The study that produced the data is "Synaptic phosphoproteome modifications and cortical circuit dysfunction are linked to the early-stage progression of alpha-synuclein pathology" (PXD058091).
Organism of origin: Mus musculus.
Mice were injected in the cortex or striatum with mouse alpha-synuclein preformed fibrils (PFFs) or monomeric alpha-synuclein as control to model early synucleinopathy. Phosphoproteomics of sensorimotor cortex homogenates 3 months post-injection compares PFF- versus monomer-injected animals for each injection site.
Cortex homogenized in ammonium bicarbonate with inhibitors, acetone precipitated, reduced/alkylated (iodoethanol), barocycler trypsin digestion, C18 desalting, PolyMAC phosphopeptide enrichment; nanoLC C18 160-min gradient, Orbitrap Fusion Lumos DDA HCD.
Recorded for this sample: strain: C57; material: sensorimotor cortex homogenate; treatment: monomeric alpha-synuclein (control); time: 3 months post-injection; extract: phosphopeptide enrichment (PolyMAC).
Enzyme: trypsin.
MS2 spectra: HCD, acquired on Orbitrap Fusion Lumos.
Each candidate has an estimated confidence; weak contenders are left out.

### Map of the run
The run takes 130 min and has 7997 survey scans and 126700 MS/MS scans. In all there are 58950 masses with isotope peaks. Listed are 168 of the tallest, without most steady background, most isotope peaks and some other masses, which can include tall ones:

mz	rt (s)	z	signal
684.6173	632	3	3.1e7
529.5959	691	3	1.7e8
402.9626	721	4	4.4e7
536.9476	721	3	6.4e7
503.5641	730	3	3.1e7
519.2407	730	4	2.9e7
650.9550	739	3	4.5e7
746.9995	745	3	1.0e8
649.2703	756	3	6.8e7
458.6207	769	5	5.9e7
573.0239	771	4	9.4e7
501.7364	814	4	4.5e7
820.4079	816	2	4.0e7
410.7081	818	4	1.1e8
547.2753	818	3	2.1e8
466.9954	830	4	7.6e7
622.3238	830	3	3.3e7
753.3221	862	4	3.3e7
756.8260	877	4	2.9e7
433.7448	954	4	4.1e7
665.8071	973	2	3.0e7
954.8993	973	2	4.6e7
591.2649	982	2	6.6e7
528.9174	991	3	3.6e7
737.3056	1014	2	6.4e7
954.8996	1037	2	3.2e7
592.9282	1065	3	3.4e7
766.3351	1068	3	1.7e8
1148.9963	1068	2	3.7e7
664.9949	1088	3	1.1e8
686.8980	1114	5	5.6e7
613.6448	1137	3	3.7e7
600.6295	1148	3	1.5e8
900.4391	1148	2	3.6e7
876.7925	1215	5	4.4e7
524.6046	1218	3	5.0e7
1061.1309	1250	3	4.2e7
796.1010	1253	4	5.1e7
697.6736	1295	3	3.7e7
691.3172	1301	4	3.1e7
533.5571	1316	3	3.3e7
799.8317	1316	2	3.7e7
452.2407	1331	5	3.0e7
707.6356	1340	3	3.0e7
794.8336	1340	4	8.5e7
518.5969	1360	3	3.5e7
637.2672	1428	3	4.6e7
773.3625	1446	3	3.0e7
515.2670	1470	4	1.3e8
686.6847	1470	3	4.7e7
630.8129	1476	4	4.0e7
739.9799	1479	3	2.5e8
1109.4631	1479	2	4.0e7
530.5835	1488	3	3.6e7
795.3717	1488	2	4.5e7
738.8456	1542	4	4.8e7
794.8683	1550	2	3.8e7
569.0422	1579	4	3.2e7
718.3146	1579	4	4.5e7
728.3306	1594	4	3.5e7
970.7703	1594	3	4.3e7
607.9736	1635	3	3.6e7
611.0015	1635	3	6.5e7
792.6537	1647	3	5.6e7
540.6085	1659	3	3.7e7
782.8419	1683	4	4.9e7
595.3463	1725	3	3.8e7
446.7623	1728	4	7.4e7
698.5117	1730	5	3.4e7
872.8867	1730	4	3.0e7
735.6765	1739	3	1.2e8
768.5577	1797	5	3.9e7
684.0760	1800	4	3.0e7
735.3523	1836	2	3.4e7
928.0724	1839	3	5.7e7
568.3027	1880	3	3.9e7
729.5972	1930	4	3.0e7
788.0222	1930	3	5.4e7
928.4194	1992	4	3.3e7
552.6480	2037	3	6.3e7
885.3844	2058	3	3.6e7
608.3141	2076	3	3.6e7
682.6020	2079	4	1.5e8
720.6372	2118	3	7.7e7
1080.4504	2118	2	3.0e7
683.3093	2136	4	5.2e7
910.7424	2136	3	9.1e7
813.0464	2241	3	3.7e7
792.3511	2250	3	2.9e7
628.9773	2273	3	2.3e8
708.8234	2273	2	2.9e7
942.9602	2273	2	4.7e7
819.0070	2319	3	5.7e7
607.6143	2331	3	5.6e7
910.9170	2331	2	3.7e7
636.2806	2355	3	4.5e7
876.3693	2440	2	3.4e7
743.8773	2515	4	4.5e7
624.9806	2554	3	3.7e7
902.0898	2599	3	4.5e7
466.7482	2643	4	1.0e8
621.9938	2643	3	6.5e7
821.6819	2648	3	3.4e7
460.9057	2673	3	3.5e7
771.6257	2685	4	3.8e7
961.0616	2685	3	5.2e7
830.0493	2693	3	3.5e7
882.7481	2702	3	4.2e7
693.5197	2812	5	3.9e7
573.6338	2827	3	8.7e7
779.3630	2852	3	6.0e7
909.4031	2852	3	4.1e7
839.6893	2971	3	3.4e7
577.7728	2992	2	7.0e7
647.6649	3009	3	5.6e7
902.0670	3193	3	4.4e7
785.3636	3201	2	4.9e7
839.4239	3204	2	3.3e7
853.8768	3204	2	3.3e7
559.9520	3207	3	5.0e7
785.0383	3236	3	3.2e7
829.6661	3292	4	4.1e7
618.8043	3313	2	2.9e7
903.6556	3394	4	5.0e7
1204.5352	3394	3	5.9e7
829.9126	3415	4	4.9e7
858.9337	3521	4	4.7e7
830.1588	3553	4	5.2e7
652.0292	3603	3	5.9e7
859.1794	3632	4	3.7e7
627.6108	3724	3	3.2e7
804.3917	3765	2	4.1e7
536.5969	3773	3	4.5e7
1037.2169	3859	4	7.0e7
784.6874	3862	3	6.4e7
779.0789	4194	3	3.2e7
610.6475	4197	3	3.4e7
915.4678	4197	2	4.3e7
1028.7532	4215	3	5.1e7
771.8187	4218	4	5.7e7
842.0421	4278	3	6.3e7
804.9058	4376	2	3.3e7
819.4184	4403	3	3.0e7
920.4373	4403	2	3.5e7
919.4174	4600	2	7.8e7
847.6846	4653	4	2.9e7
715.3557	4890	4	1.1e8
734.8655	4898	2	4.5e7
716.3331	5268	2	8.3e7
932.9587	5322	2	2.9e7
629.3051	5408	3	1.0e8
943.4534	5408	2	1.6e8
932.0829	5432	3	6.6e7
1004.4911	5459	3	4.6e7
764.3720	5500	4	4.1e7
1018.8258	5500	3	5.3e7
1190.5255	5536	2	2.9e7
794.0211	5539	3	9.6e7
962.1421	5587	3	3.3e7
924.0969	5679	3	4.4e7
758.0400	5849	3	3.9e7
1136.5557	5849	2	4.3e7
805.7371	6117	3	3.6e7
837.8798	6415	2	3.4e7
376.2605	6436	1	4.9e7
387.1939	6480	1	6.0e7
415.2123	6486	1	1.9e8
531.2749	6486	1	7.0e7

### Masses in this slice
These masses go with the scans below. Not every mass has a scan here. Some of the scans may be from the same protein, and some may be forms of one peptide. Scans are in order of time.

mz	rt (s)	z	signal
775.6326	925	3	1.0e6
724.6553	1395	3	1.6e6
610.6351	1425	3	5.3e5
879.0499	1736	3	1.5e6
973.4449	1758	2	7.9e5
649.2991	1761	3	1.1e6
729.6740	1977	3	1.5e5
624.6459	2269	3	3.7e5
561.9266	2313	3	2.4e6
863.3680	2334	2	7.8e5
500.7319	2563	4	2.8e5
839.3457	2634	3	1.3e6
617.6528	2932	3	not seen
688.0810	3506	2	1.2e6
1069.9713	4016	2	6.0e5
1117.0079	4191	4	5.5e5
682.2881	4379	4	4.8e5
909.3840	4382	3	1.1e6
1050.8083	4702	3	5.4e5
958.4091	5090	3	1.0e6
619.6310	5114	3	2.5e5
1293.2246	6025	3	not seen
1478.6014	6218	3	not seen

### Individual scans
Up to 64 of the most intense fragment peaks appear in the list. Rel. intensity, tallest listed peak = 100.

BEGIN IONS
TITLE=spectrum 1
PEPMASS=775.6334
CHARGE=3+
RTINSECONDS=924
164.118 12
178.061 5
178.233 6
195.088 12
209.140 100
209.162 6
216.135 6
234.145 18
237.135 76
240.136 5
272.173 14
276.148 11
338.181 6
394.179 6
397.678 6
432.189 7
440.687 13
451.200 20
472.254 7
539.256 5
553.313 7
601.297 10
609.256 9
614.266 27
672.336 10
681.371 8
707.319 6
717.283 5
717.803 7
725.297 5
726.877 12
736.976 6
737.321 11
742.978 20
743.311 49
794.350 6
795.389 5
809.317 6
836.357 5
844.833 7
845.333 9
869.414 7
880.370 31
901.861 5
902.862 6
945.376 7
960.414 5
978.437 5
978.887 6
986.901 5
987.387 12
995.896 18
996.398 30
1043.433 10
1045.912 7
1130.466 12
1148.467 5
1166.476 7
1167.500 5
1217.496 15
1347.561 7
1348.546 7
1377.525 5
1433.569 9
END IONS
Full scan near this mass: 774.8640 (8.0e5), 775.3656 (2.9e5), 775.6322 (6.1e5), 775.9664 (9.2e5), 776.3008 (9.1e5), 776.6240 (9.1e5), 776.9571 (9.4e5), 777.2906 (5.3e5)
Peak identities: a2 = 209.140, y2-H2O = 216.135, y2 = 234.145, b2 = 237.135, b3 = 338.181, y3 = 394.179, b8-H3PO4^2 = 397.678, y7^2 = 440.687, y4 = 451.200, b5 = 539.256, y10^2 = 609.256, y5 = 614.266, y12^2 = 717.283, y6-H2O = 725.297, precursor-H3PO4^3 = 742.978, y6 = 743.311, b8-H3PO4 = 794.350, y14-H3PO4^2 = 809.317, y15-H3PO4^2 = 844.833, y15-H3PO4^2+i = 845.333, y7 = 880.370, y16-H3PO4^2 = 901.861, y17-H3PO4^2 = 945.376, y18-H3PO4^2 = 995.896, y18-H3PO4^2+i = 996.398, y8 = 1043.433, y9 = 1130.466, y10 = 1217.496, b13-H3PO4 = 1347.561, y12 = 1433.569
Plausible peptides:
- HVTSNAS[Phospho]DSESSYHEYGC[Carbamidomethyl]SK - very high
Protein: a variant or close relative of Disks large homolog 1 (Dlg1, Q811D0)

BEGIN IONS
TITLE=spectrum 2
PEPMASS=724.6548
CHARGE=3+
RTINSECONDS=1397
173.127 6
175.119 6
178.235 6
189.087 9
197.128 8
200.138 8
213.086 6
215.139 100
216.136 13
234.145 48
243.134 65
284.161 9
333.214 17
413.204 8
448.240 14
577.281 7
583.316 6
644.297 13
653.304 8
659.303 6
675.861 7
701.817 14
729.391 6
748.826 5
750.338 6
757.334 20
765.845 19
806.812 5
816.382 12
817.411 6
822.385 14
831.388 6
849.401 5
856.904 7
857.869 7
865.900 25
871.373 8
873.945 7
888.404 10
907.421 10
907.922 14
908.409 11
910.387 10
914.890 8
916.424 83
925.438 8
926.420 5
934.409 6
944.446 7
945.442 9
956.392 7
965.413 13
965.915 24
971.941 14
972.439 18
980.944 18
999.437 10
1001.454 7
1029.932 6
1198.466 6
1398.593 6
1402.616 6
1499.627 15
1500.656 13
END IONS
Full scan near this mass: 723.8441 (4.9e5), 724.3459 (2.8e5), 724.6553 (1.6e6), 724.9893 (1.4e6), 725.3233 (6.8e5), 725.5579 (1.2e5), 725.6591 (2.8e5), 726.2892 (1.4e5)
Peak identities: int TS = 189.087, a2 = 215.139, y2-H2O = 216.136, y2 = 234.145, b2 = 243.134, y3 = 333.214, b4-H2O = 413.204, y4 = 448.240, y5 = 577.281, y12-H3PO4^2 = 644.297, y13-H3PO4^2 = 701.817, y14-H3PO4^2 = 765.845, y15-H3PO4^2 = 822.385, y8-H3PO4 = 831.388, y16-H3PO4^2 = 865.900, y15^2 = 871.373, y9-H3PO4 = 888.404, y16^2 = 914.890, y17-H3PO4^2 = 916.424, y17^2 = 965.413, y17^2+i = 965.915, y18-H3PO4^2 = 980.944, y18^2 = 1029.932, y13-H3PO4 = 1402.616
Plausible peptides:
- LETSLQDRDQGGS[Phospho]QEDVSK - very high
Protein: Erythrocyte membrane protein band 4.1 like 1 (Epb41l1, E9PV14)

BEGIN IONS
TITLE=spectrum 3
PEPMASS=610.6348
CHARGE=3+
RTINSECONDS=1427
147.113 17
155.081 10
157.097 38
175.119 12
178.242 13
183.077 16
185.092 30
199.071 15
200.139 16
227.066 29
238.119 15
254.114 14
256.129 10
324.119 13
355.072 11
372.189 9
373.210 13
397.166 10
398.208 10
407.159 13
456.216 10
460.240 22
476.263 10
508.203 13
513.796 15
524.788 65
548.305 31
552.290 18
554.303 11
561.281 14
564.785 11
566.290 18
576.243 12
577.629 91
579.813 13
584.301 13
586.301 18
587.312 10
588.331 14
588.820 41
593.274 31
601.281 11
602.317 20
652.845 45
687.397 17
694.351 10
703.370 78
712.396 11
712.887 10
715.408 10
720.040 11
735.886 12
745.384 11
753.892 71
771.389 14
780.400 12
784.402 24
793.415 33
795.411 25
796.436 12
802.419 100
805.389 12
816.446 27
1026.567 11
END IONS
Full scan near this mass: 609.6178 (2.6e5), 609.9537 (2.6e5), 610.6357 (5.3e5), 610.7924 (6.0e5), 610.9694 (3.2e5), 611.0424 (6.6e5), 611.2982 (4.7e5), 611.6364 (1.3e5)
Peak identities: -
Plausible peptides: not identified

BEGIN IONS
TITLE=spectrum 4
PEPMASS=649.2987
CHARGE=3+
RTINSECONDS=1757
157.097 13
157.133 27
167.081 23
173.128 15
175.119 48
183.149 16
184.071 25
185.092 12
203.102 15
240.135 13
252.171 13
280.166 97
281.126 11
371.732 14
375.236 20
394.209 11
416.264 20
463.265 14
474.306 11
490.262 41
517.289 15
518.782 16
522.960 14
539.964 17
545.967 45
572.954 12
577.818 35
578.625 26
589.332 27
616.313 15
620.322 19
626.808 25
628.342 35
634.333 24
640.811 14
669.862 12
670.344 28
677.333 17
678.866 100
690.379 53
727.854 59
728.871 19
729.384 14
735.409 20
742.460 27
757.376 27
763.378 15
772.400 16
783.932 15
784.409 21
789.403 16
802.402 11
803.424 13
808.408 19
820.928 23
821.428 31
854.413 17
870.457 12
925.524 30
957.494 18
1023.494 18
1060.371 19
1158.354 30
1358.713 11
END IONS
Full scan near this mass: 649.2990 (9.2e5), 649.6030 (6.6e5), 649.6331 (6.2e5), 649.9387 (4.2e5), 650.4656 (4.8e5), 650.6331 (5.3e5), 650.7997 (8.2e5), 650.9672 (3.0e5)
Peak identities: y1 = 175.119, b3-H3PO4 = 184.071, b4-H3PO4 = 281.126, y6^2 = 371.732, b5-H3PO4 = 394.209, y3 = 416.264, y9-H3PO4^2 = 463.265, y11-H3PO4^2 = 577.818, y11^2 = 626.808, y12-H3PO4^2 = 628.342, y12^2 = 677.333, y13-H3PO4^2 = 678.866, y13^2 = 727.854, y14-H3PO4^2 = 735.409, y6 = 742.460, y15-H3PO4^2 = 783.932, y9-H3PO4 = 925.524, y9 = 1023.494
Plausible peptides:
- GGS[Phospho]PLTTTQGGS[Phospho]PTKLQR - very high
Protein: Catenin delta-2 (Ctnnd2, O35927)

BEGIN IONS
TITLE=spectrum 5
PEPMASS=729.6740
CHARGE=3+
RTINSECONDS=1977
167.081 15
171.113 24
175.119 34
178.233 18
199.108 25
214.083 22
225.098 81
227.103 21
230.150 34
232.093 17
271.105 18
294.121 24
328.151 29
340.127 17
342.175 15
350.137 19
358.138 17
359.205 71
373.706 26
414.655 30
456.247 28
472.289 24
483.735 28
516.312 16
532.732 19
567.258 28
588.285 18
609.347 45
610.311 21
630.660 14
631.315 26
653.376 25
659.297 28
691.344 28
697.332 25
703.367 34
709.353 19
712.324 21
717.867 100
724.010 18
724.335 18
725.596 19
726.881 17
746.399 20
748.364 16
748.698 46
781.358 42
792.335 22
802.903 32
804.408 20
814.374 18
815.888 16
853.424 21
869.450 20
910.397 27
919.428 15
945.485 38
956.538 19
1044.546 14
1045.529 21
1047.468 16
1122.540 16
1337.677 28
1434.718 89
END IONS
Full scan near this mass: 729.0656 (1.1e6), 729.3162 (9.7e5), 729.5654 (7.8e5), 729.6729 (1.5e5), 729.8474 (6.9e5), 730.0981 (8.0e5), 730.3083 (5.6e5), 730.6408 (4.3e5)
Peak identities: y1 = 175.119, b3-H2O = 214.083, b3 = 232.093, y3-NH3 = 342.175, y3 = 359.205, y6^2 = 373.706, y4 = 472.289, b10^2 = 532.732, b11-H3PO4^2 = 567.258, y5 = 609.347, precursor-NH3^3 = 724.010, y6 = 746.399, y8 = 956.538
Plausible peptides:
- GSSRYSPSQNS[Phospho]PIHHIPSR - low
- GSSRYS[Phospho]PSQNSPIHHIPSR - very low
- GSS[Phospho]RYSPSQNSPIHHIPSR - very low
- GSSRYSPS[Phospho]QNSPIHHIPSR - very low
The doubt is over which residue is modified.
Protein: Bcl-2-associated transcription factor 1 (Bclaf1, Q8K019), if the peptide is right

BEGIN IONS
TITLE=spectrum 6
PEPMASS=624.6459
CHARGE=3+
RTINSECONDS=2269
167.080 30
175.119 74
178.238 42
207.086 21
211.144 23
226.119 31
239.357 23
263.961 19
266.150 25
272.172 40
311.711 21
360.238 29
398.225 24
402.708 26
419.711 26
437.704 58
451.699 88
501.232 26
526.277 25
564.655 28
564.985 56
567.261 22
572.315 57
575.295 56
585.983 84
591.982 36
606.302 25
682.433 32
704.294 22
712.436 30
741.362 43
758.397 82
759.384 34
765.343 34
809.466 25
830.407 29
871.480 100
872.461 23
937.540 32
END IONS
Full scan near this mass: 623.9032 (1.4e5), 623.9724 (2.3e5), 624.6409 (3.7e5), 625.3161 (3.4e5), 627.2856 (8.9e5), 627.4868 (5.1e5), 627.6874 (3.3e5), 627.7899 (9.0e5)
Peak identities: y1 = 175.119, y3 = 360.238, b7-H3PO4^2 = 402.708, b7^2 = 451.699, b8^2 = 501.232, y5 = 572.315, precursor-H3PO4^3 = 591.982, y6-NH3 = 741.362, y6 = 758.397, b6 = 765.343, y7 = 871.480
Plausible peptides:
- VRS[Phospho]QVDHVIWPDGKR - high
Protein: S-adenosylhomocysteine hydrolase-like protein 1 (Ahcyl1, Q80SW1) (or a close relative)

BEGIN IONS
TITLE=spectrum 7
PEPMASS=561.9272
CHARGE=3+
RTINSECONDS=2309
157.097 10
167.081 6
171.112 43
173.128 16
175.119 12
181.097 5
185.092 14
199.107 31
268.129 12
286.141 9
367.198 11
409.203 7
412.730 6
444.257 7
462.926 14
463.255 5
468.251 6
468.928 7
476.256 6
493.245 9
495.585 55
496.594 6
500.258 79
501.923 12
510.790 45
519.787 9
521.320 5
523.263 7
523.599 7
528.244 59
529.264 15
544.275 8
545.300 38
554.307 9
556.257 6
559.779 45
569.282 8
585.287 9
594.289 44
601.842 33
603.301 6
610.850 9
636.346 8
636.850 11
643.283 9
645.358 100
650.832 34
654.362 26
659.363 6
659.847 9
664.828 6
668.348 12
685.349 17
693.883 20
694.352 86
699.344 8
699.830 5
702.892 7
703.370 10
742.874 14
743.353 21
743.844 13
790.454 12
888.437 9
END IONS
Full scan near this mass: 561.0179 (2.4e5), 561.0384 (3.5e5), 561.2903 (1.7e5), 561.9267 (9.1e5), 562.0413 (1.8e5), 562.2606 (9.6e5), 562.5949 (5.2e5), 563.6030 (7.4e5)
Peak identities: int PS-CO = 157.097, int PS-H2O = 167.081, a2 = 171.112, y1 = 175.119, b2-H2O = 181.097, int PS = 185.092, b2 = 199.107, b3-H2O = 268.129, b3 = 286.141, y7-H3PO4^2 = 412.730, b5-H3PO4 = 468.251, y4 = 500.258, y9-H3PO4^2 = 510.790, y13^3 = 528.244, precursor-H3PO4^3 = 529.264, precursor-NH3^3 = 556.257, y9^2 = 559.779, y5-H3PO4 = 569.282, y10-H3PO4^2 = 594.289, y10^2 = 643.283, y11-H3PO4^2 = 650.832, y6-H3PO4 = 668.348, y12-H3PO4^2 = 694.352, y11^2 = 699.830, y13-H3PO4^2 = 742.874
Plausible peptides:
- TPSIS[Phospho]PVRVS[Phospho]PNNR - very high
Protein: Catenin delta-2 (Ctnnd2, O35927)

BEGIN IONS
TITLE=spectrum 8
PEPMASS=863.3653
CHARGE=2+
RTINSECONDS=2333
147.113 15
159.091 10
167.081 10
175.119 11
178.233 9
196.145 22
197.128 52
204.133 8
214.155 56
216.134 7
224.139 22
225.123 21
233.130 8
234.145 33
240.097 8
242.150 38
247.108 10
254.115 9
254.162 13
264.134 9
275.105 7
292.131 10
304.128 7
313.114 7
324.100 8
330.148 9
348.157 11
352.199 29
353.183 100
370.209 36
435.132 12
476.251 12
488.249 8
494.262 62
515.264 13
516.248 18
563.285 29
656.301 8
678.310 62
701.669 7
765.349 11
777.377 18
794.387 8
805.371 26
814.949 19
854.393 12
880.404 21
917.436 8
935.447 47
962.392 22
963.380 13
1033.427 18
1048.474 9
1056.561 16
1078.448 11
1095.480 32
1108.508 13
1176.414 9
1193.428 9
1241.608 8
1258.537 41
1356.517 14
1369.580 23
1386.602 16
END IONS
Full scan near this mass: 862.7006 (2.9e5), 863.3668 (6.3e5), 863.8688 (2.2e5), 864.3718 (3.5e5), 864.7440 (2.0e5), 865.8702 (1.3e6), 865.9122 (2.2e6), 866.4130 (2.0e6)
Peak identities: y1 = 147.113, a2 = 214.155, y2-H2O = 216.134, b2-H2O = 224.139, b2-NH3 = 225.123, y2 = 234.145, b2 = 242.150, int QY-CO = 264.134, int QY = 292.131, int YC[Carbamidomethyl] = 324.100, int PYS = 348.157, b3-H2O = 352.199, b3-NH3 = 353.183, b3 = 370.209, y4-H2O = 476.251, y4 = 494.262, b4-H2O = 515.264, b4-NH3 = 516.248, y5-H3PO4 = 563.285, y6-H3PO4 = 678.310, y7-H3PO4 = 777.377, y9-H3PO4 = 935.447, y8 = 962.392, y9 = 1033.427, y10-H3PO4 = 1095.480, y11-H3PO4 = 1258.537, y11 = 1356.517, y12-H3PO4 = 1386.602
Plausible peptides:
- QLQYC[Carbamidomethyl]ASVDS[Phospho]PYSK - very high
Protein: Catenin delta-2 (Ctnnd2, O35927)

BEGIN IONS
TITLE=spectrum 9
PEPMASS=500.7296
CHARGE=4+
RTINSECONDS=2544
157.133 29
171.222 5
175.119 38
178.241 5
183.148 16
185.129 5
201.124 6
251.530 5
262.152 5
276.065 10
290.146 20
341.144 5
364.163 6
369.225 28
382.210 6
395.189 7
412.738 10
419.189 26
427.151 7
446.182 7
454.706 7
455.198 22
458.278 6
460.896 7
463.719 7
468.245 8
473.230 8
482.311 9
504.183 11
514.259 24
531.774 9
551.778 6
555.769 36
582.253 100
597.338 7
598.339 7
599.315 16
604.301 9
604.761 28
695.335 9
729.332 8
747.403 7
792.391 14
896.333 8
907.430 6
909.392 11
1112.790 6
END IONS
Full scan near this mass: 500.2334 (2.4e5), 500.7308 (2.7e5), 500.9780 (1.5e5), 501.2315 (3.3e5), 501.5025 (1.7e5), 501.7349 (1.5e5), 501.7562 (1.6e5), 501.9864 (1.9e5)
Peak identities: a2 = 157.133, y1 = 175.119, b2 = 185.129, y2 = 290.146, int PEH = 364.163, b4-H3PO4 = 382.210, y3 = 419.189, b10-H3PO4^2 = 555.769, y4 = 582.253, b11-H3PO4^2 = 604.301, b10^2 = 604.761, y5 = 695.335, int PEHHID = 729.332, y6 = 792.391
Plausible peptides:
- ALQS[Phospho]PEHHIDPIYEDR - very high
Protein: Catenin delta-2 (Ctnnd2, O35927)

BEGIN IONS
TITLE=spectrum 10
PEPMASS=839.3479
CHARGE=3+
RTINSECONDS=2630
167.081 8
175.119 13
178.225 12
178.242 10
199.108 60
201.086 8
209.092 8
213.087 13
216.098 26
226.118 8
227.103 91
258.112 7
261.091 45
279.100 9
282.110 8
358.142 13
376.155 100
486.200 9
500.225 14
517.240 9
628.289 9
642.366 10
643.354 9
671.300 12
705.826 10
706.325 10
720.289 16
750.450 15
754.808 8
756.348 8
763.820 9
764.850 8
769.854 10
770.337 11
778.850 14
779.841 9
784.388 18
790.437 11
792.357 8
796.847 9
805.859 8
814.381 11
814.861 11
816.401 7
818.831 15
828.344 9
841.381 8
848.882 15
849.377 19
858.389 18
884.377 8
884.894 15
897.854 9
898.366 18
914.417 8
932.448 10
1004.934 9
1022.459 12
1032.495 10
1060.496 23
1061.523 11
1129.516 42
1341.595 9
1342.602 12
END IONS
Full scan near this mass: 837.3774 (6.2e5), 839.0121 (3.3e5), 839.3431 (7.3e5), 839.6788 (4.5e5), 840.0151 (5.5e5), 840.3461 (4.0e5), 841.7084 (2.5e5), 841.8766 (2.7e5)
Peak identities: int PE-CO = 199.108, int AE = 201.086, int PE-H2O = 209.092, int PD = 213.087, b2 = 216.098, int QP = 226.118, int PE = 227.103, y2-H2O = 261.091, y2 = 279.100, y3-H2O = 358.142, y3 = 376.155, y4-H2O = 486.200, b4 = 500.225, b5 = 628.289, b11-H3PO4^2 = 671.300, b11^2 = 720.289, b12-H2O^2 = 754.808, b12^2 = 763.820, b13-H3PO4^2 = 778.850, b6 = 784.388, b13-H2O^2 = 818.831, b15-H2O^2 = 897.854, b15-NH3^2 = 898.366, b7-NH3 = 914.417, a8 = 1032.495, b8 = 1060.496, b9-H3PO4 = 1129.516, b11-H3PO4 = 1341.595, b11-H3PO4+i = 1342.602
Plausible peptides:
- TNFHQRFES[Phospho]PDSQASAEQPEM - very high
Protein: Vacuolar protein sorting-associated protein 26A (Vps26a, P40336)

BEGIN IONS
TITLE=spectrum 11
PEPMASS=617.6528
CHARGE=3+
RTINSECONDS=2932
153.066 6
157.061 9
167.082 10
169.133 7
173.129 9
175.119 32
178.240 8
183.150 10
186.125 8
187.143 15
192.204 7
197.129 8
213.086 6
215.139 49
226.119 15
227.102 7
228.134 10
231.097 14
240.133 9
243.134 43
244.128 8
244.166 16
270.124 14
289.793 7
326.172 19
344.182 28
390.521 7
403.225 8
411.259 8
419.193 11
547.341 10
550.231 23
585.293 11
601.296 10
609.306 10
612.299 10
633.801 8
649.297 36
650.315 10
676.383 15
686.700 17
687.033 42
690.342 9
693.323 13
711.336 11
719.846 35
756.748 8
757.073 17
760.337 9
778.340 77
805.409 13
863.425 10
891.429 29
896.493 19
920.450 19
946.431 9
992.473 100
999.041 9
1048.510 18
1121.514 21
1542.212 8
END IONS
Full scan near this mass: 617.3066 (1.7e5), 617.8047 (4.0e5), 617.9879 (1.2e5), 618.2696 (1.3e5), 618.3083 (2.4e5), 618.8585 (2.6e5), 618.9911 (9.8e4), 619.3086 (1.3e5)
Peak identities: y1 = 175.119, y4 = 547.341, y10^2 = 633.801, y5 = 676.383, y11^2 = 690.342, y6 = 805.409, y7 = 920.450, y8 = 1048.510
Plausible peptides:
- KLTELSMQDEELMKR - high
Protein: Mitochondrial import inner membrane translocase subunit Tim10 (Timm10, P62073)

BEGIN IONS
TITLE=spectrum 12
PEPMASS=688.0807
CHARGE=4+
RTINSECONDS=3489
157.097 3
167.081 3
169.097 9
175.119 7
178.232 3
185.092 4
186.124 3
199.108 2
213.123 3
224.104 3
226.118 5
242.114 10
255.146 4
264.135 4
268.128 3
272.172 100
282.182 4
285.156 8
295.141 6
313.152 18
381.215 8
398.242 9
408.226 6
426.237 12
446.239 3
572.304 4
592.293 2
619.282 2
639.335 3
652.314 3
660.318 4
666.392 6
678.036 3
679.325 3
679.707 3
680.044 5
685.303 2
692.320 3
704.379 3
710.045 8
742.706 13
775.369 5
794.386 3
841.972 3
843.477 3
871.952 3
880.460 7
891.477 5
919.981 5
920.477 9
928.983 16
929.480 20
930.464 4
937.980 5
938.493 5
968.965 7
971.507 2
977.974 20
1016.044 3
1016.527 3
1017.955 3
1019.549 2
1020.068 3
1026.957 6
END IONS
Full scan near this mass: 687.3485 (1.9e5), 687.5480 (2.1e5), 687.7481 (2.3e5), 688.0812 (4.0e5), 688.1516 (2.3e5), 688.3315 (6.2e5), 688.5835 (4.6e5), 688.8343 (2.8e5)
Peak identities: y1 = 175.119, b3-H2O = 224.104, int GPA = 226.118, b3 = 242.114, y2-NH3 = 255.146, y2 = 272.172, int PAL = 282.182, a4 = 285.156, b4-H2O = 295.141, b4 = 313.152, a5 = 398.242, b5-H2O = 408.226, b5 = 426.237, y20^3 = 775.369, y7 = 843.477
Plausible peptides:
- SGPALPPEGTLARS[Phospho]PS[Phospho]IDSIQKDPR - low
- SGPALPPEGT[Phospho]LARS[Phospho]PSIDSIQKDPR - very low
- SGPALPPEGT[Phospho]LARSPS[Phospho]IDSIQKDPR - very low
- SGPALPPEGTLARS[Phospho]PSIDS[Phospho]IQKDPR - very low
The doubt is over which residue is modified.
Protein: Catenin delta-2 (Ctnnd2, O35927)

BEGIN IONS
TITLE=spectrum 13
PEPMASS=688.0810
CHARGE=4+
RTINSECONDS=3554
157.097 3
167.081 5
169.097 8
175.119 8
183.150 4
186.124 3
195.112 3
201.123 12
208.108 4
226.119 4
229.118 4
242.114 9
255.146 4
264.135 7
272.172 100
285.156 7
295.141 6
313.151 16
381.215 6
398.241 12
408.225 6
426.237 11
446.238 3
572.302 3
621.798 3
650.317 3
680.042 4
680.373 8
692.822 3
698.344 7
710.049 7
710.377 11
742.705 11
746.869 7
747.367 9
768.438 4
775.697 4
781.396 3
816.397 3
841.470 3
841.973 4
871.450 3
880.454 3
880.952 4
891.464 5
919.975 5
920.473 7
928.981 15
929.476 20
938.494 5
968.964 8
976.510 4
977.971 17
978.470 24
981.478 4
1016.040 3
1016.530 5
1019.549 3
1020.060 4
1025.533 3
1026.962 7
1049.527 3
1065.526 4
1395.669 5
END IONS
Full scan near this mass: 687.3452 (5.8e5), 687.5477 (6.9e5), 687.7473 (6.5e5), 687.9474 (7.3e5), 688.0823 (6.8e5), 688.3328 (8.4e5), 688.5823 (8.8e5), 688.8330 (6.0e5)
Peak identities: y1 = 175.119, int GPA = 226.119, b3 = 242.114, y2-NH3 = 255.146, y2 = 272.172, a4 = 285.156, b4-H2O = 295.141, b4 = 313.151, a5 = 398.241, b5-H2O = 408.225, b5 = 426.237, b15-H2O^2 = 747.367, y14-H3PO4^2 = 816.397
Plausible peptides:
- SGPALPPEGTLARS[Phospho]PSIDS[Phospho]IQKDPR - very low
- SGPALPPEGTLARS[Phospho]PS[Phospho]IDSIQKDPR - very low
- SGPALPPEGTLARSPS[Phospho]IDS[Phospho]IQKDPR - very low
The doubt is over which residue is modified.
Protein: Catenin delta-2 (Ctnnd2, O35927)

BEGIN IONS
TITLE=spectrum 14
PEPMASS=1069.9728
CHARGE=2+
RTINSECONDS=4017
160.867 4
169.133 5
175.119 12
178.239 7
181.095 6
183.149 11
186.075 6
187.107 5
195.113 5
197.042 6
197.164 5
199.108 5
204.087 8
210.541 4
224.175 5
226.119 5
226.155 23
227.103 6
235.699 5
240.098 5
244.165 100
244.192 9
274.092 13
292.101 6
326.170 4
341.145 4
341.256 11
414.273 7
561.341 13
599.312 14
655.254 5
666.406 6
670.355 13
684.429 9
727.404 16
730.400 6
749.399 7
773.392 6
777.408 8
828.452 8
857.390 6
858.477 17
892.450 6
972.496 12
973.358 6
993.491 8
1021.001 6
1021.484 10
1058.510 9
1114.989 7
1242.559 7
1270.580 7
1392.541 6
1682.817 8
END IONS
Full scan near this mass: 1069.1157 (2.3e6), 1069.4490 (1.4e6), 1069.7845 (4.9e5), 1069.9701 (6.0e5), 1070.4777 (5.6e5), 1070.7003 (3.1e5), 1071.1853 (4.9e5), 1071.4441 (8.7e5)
Peak identities: b2-H2O = 224.175, y2-H2O = 226.155, y2 = 244.165, b3 = 341.256, y4 = 414.273, y5 = 561.341, b6 = 684.429, y7 = 777.408, y8 = 892.450
Plausible peptides:
- KIVETINS[Phospho]DS[Phospho]DSEFGIPK - moderate
- KIVETINS[Phospho]DSDS[Phospho]EFGIPK - very low
- KIVETINSDS[Phospho]DS[Phospho]EFGIPK - very low
The doubt is over which residue is modified.
Protein: DNA topoisomerase 2-beta (Top2b, Q64511)

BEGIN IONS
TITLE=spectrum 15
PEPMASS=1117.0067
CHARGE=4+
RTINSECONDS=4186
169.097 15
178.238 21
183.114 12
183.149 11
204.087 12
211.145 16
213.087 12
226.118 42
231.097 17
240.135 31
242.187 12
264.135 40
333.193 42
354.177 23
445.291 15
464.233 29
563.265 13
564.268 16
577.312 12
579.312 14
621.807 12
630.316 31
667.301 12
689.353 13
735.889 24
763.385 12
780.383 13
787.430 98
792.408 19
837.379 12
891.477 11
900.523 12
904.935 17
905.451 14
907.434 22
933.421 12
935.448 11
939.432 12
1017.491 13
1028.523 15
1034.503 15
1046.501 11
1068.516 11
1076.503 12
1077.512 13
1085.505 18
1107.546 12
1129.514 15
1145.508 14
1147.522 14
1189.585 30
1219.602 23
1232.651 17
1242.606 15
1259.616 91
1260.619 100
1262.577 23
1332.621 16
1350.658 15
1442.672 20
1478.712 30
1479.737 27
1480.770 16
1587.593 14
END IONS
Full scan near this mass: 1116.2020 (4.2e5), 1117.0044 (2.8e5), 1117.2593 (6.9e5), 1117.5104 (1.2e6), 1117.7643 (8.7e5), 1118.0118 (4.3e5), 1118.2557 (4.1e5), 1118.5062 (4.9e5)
Peak identities: b2 = 242.187, y2 = 333.193, int QPQ = 354.177, y3 = 464.233, b9^2 = 564.268, y4 = 577.312, y10-NH3^2 = 621.807, y10^2 = 630.316, b7-H3PO4 = 787.430, y6 = 792.408, y8-NH3 = 1017.491, y8 = 1034.503, y10-NH3 = 1242.606, y10 = 1259.616, y10+i = 1260.619, b12-H3PO4 = 1332.621
Plausible peptides:
- LKYGT[Phospho]ELNQGDMKPPSYDSDEGNETEVQPQQNSQLMWK - very low
- LKYGTELNQGDMKPPS[Phospho]YDSDEGNETEVQPQQNSQLMWK - very low
- LKYGTELNQGDMKPPSYDS[Phospho]DEGNETEVQPQQNSQLMWK - very low
- LKYGTELNQGDMKPPSY[Phospho]DSDEGNETEVQPQQNSQLMWK - very low
The doubt is over which residue is modified.
Protein: Striatin (Strn, O55106), if the peptide is right

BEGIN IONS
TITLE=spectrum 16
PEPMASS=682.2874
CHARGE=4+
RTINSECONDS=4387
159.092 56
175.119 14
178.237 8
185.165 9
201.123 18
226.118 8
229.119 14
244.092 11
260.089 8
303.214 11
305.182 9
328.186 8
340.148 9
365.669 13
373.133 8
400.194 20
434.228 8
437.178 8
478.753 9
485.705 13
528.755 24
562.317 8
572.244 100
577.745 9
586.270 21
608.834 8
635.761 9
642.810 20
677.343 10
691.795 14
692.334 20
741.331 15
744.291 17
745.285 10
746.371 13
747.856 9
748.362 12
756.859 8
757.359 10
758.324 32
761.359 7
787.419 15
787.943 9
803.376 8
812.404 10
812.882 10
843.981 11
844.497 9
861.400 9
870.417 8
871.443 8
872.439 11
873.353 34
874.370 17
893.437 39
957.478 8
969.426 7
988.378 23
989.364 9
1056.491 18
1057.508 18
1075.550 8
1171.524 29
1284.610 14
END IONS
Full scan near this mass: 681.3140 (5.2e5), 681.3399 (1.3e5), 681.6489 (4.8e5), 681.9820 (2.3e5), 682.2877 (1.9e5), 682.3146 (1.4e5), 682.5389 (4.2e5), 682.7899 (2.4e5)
Peak identities: Imm-W = 159.092, y2-NH3 = 201.123, int EV = 229.119, int DQ = 244.092, y3 = 305.182, int VLD = 328.186, int DQE = 373.133, b4 = 400.194, y4 = 434.228, b8^2 = 437.178, y9-H3PO4^2 = 528.755, y5 = 562.317, b6 = 572.244, y9^2 = 577.745, y10-H3PO4^2 = 586.270, y11-H3PO4^2 = 642.810, y6 = 677.343, y11^2 = 691.795, y12-H3PO4^2 = 692.334, y12^2 = 741.331, y7-H3PO4 = 746.371, y13-H3PO4^2 = 756.859, y13-H3PO4^2+i = 757.359, b7 = 758.324, b8 = 873.353, y8-H3PO4 = 893.437, b9 = 988.378, y9-H3PO4 = 1056.491, y10-H3PO4 = 1171.524, y11-H3PO4 = 1284.610
Plausible peptides:
- GRADGDWDDQEVLDYFS[Phospho]DKESAK - very high
Protein: Bcl-2-associated transcription factor 1 (Bclaf1, Q8K019)

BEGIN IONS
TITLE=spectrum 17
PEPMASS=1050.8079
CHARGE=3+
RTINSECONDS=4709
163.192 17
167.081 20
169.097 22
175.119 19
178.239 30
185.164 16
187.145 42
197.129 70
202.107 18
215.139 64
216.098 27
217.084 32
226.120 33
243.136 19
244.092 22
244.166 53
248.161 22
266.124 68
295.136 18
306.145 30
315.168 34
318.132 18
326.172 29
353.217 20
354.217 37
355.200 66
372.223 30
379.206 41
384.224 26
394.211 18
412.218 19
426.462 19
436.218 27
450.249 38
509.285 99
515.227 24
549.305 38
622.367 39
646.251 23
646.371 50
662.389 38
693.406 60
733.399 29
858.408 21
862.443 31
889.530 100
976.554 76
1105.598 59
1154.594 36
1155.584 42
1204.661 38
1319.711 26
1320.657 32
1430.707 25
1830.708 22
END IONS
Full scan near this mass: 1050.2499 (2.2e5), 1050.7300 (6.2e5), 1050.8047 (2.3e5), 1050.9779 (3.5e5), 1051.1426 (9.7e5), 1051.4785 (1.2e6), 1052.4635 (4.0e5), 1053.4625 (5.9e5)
Peak identities: a2 = 187.145, b2-H2O = 197.129, b2 = 215.139, int DQ-CO = 216.098, int ES = 217.084, int QP = 226.120, int LE = 243.136, int DQ = 244.092, y2 = 244.166, int HQ = 266.124, int TES = 318.132, b3-H2O = 326.172, y3-H2O = 354.217, y3-NH3 = 355.200, y3 = 372.223, int IHQ = 379.206, int AIHQ = 450.249, y4 = 509.285, y5 = 622.367, int PVAIHQ = 646.371, y6 = 693.406, b8-H3PO4 = 858.408, y8 = 889.530, y9 = 976.554, y10 = 1105.598, y11 = 1204.661, y12 = 1319.711
Plausible peptides:
- LTESMT[Phospho]NVLEGDSMDQDVESPVAIHQPK - low
- LTES[Phospho]MTNVLEGDSMDQDVESPVAIHQPK - very low
- LTESMTNVLEGDS[Phospho]MDQDVESPVAIHQPK - very low
The doubt is over which residue is modified.
Protein: G protein-activated inward rectifier potassium channel 2 (Kcnj6, Q0VB45)

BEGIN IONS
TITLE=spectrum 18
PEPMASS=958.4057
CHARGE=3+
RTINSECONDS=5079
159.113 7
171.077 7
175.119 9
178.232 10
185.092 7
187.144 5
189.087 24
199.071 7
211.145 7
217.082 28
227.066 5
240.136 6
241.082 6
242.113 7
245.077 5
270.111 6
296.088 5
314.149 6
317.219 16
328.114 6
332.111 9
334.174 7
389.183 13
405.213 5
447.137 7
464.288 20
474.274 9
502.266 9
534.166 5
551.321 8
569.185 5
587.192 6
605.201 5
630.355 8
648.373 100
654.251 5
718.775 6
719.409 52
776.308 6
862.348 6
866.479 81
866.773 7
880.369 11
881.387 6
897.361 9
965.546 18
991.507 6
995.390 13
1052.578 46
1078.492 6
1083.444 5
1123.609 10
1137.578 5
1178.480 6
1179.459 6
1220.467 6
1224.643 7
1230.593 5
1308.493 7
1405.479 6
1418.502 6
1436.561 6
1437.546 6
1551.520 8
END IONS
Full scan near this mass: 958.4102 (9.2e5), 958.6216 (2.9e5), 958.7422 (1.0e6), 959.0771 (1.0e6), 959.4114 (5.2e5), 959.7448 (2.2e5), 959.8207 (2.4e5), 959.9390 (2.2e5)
Peak identities: y3^2 = 159.113, int PS = 185.092, a2 = 189.087, b2-H2O = 199.071, b2 = 217.082, int ED-H2O = 227.066, int ED = 245.077, y3 = 317.219, b3 = 332.111, int SVF = 334.174, int PSFG = 389.183, int ASVF = 405.213, b4 = 447.137, y4 = 464.288, y9-H2O^2 = 474.274, int PSFGL = 502.266, b5 = 534.166, y5 = 551.321, b6-H2O = 587.192, b6 = 605.201, y6-H2O = 630.355, y6 = 648.373, b12-H3PO4^2 = 654.251, b13-H3PO4^2 = 718.775, y7 = 719.409, y8 = 866.479, b8 = 880.369, y9 = 965.546, b9 = 995.390, y10 = 1052.578, y11 = 1123.609, b12 = 1405.479
Plausible peptides:
- SEDDSAKFDS[Phospho]NEEDTASVFAPSFGLK - very high
Protein: DNA topoisomerase 2-beta (Top2b, Q64511)

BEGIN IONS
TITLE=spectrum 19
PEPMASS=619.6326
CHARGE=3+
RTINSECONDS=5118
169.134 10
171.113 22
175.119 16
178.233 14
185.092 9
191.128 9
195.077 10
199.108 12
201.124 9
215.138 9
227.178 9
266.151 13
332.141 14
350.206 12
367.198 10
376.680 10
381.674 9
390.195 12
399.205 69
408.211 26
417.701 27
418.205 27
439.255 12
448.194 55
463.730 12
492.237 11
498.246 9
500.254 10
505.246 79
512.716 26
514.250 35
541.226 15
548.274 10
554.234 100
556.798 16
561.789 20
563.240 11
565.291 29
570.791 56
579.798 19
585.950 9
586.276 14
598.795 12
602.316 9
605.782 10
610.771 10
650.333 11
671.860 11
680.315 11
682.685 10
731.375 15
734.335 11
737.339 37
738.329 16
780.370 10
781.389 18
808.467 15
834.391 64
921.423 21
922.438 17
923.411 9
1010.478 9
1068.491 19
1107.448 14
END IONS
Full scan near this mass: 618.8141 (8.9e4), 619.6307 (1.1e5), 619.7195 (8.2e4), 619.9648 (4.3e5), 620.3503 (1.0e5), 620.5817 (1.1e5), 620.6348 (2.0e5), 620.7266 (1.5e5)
Peak identities: a2 = 171.113, y1 = 175.119, b2 = 199.108, b4-H3PO4 = 367.198, y7^2 = 417.701, y7^2+i = 418.205, y4 = 565.291, y15^3 = 585.950, y10^2 = 598.795, y5 = 680.315, y13-H3PO4^2 = 731.375, y6 = 737.339, y7 = 834.391, y8 = 921.423, y9 = 1068.491
Plausible peptides:
- TPVS[Phospho]PVKFSPGDFWGR - very high
Protein: Ribosomal protein S6 kinase beta-1 (Rps6kb1, Q8BSK8)

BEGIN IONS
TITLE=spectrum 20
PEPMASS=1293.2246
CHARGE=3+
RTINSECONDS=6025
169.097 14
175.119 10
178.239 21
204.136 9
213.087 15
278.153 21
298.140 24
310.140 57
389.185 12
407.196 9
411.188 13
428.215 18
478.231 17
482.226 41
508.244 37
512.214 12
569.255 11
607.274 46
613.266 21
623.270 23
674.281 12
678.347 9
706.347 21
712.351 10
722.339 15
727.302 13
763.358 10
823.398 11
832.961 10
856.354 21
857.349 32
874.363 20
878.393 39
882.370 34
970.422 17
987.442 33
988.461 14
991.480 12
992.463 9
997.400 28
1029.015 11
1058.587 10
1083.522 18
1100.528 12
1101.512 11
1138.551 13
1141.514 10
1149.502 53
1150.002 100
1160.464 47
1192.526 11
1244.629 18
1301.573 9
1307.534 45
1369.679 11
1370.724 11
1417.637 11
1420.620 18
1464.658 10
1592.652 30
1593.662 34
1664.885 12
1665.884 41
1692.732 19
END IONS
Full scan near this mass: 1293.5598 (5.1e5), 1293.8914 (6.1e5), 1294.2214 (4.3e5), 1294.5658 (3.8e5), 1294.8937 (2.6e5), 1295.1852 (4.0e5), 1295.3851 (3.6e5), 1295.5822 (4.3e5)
Peak identities: int PA = 169.097, int PD = 213.087, y2 = 278.153, int PAE = 298.140, int PPD = 310.140, y3-H2O = 389.185, y3 = 407.196, b4-NH3 = 411.188, b4 = 428.215, int PPDPA = 478.231, b5-NH3 = 482.226, y4 = 508.244, int PAEVGD = 569.255, int PPDPAE = 607.274, b6-NH3 = 613.266, y5 = 623.270, y6 = 722.339, b7-H2O = 727.302, b8-H2O = 856.354, b8 = 874.363, y7 = 882.370, b9-NH3 = 970.422, b9 = 987.442, y8 = 997.400, b10 = 1100.528, y20^2 = 1149.502, y20^2+i = 1150.002, y9 = 1160.464, y10 = 1307.534, y11 = 1420.620, y13 = 1592.652, y13+i = 1593.662
Plausible peptides:
- QGLEAMDEILSS[Phospho]PEPPDPAEVGDLFYDC[Carbamidomethyl]VDTEMK - moderate
- QGLEAMDEILS[Phospho]SPEPPDPAEVGDLFYDC[Carbamidomethyl]VDTEMK - very low
The doubt is over which residue is modified.
Protein: Secernin-1 (Scrn1, Q9CZC8)

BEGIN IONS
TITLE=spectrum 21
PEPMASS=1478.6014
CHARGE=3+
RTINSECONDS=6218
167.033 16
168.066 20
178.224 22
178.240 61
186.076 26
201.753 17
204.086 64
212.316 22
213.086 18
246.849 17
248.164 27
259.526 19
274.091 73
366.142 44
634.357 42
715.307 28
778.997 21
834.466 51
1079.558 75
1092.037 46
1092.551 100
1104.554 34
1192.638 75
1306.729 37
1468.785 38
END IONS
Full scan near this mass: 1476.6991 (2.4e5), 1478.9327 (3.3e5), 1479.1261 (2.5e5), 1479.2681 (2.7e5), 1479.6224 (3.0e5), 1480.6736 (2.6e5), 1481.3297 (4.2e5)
Peak identities: -
Plausible peptides: none found

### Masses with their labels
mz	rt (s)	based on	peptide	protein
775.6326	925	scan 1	HVTSNAS[Phospho]DSESSYHEYGC[Carbamidomethyl]SK	a variant or close relative of Dlg1
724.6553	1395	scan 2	LETSLQDRDQGGS[Phospho]QEDVSK	Epb41l1
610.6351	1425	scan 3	unlabelled	-
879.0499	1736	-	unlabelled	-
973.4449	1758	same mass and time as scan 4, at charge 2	GGS[Phospho]PLTTTQGGS[Phospho]PTKLQR	Ctnnd2
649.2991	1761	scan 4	GGS[Phospho]PLTTTQGGS[Phospho]PTKLQR	Ctnnd2
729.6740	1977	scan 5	GSSRYSPSQNS[Phospho]PIHHIPSR (only a guess)	Bclaf1, if the peptide is right
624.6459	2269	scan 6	VRS[Phospho]QVDHVIWPDGKR	Ahcyl1 (or a close relative)
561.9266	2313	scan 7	TPSIS[Phospho]PVRVS[Phospho]PNNR	Ctnnd2
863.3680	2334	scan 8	QLQYC[Carbamidomethyl]ASVDS[Phospho]PYSK	Ctnnd2
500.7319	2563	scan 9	ALQS[Phospho]PEHHIDPIYEDR	Ctnnd2
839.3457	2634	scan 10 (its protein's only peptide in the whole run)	TNFHQRFES[Phospho]PDSQASAEQPEM	Vps26a (rests on one peptide)
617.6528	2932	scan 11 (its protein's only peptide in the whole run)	KLTELSMQDEELMKR	Timm10 (rests on one peptide)
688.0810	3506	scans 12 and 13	SGPALPPEGTLARS[Phospho]PS[Phospho]IDSIQKDPR (site uncertain)	Ctnnd2
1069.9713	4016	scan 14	KIVETINS[Phospho]DS[Phospho]DSEFGIPK (site uncertain)	Top2b
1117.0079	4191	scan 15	LKYGT[Phospho]ELNQGDMKPPSYDSDEGNETEVQPQQNSQLMWK (only a guess)	Strn, if the peptide is right
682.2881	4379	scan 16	GRADGDWDDQEVLDYFS[Phospho]DKESAK	Bclaf1
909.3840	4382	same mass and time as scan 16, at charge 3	GRADGDWDDQEVLDYFS[Phospho]DKESAK	Bclaf1
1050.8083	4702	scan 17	LTESMT[Phospho]NVLEGDSMDQDVESPVAIHQPK (site uncertain)	Kcnj6
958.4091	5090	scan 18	SEDDSAKFDS[Phospho]NEEDTASVFAPSFGLK	Top2b
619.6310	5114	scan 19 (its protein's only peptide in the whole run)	TPVS[Phospho]PVKFSPGDFWGR	Rps6kb1 (rests on one peptide)
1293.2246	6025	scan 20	QGLEAMDEILSS[Phospho]PEPPDPAEVGDLFYDC[Carbamidomethyl]VDTEMK (site uncertain)	Scrn1
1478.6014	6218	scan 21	unlabelled	-

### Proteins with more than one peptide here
- Scans 4, 7, 8, 9, 12 and 13: 5 peptides of Catenin delta-2 (Ctnnd2, O35927). These scans cover residues 262-279, 409-424, 502-540 and 1078-1091 of its 1247 residues.
- Scans 14 and 18: 2 peptides of DNA topoisomerase 2-beta (Top2b, Q64511). These scans cover residues 1444-1469 and 1502-1519 of its 1612 residues.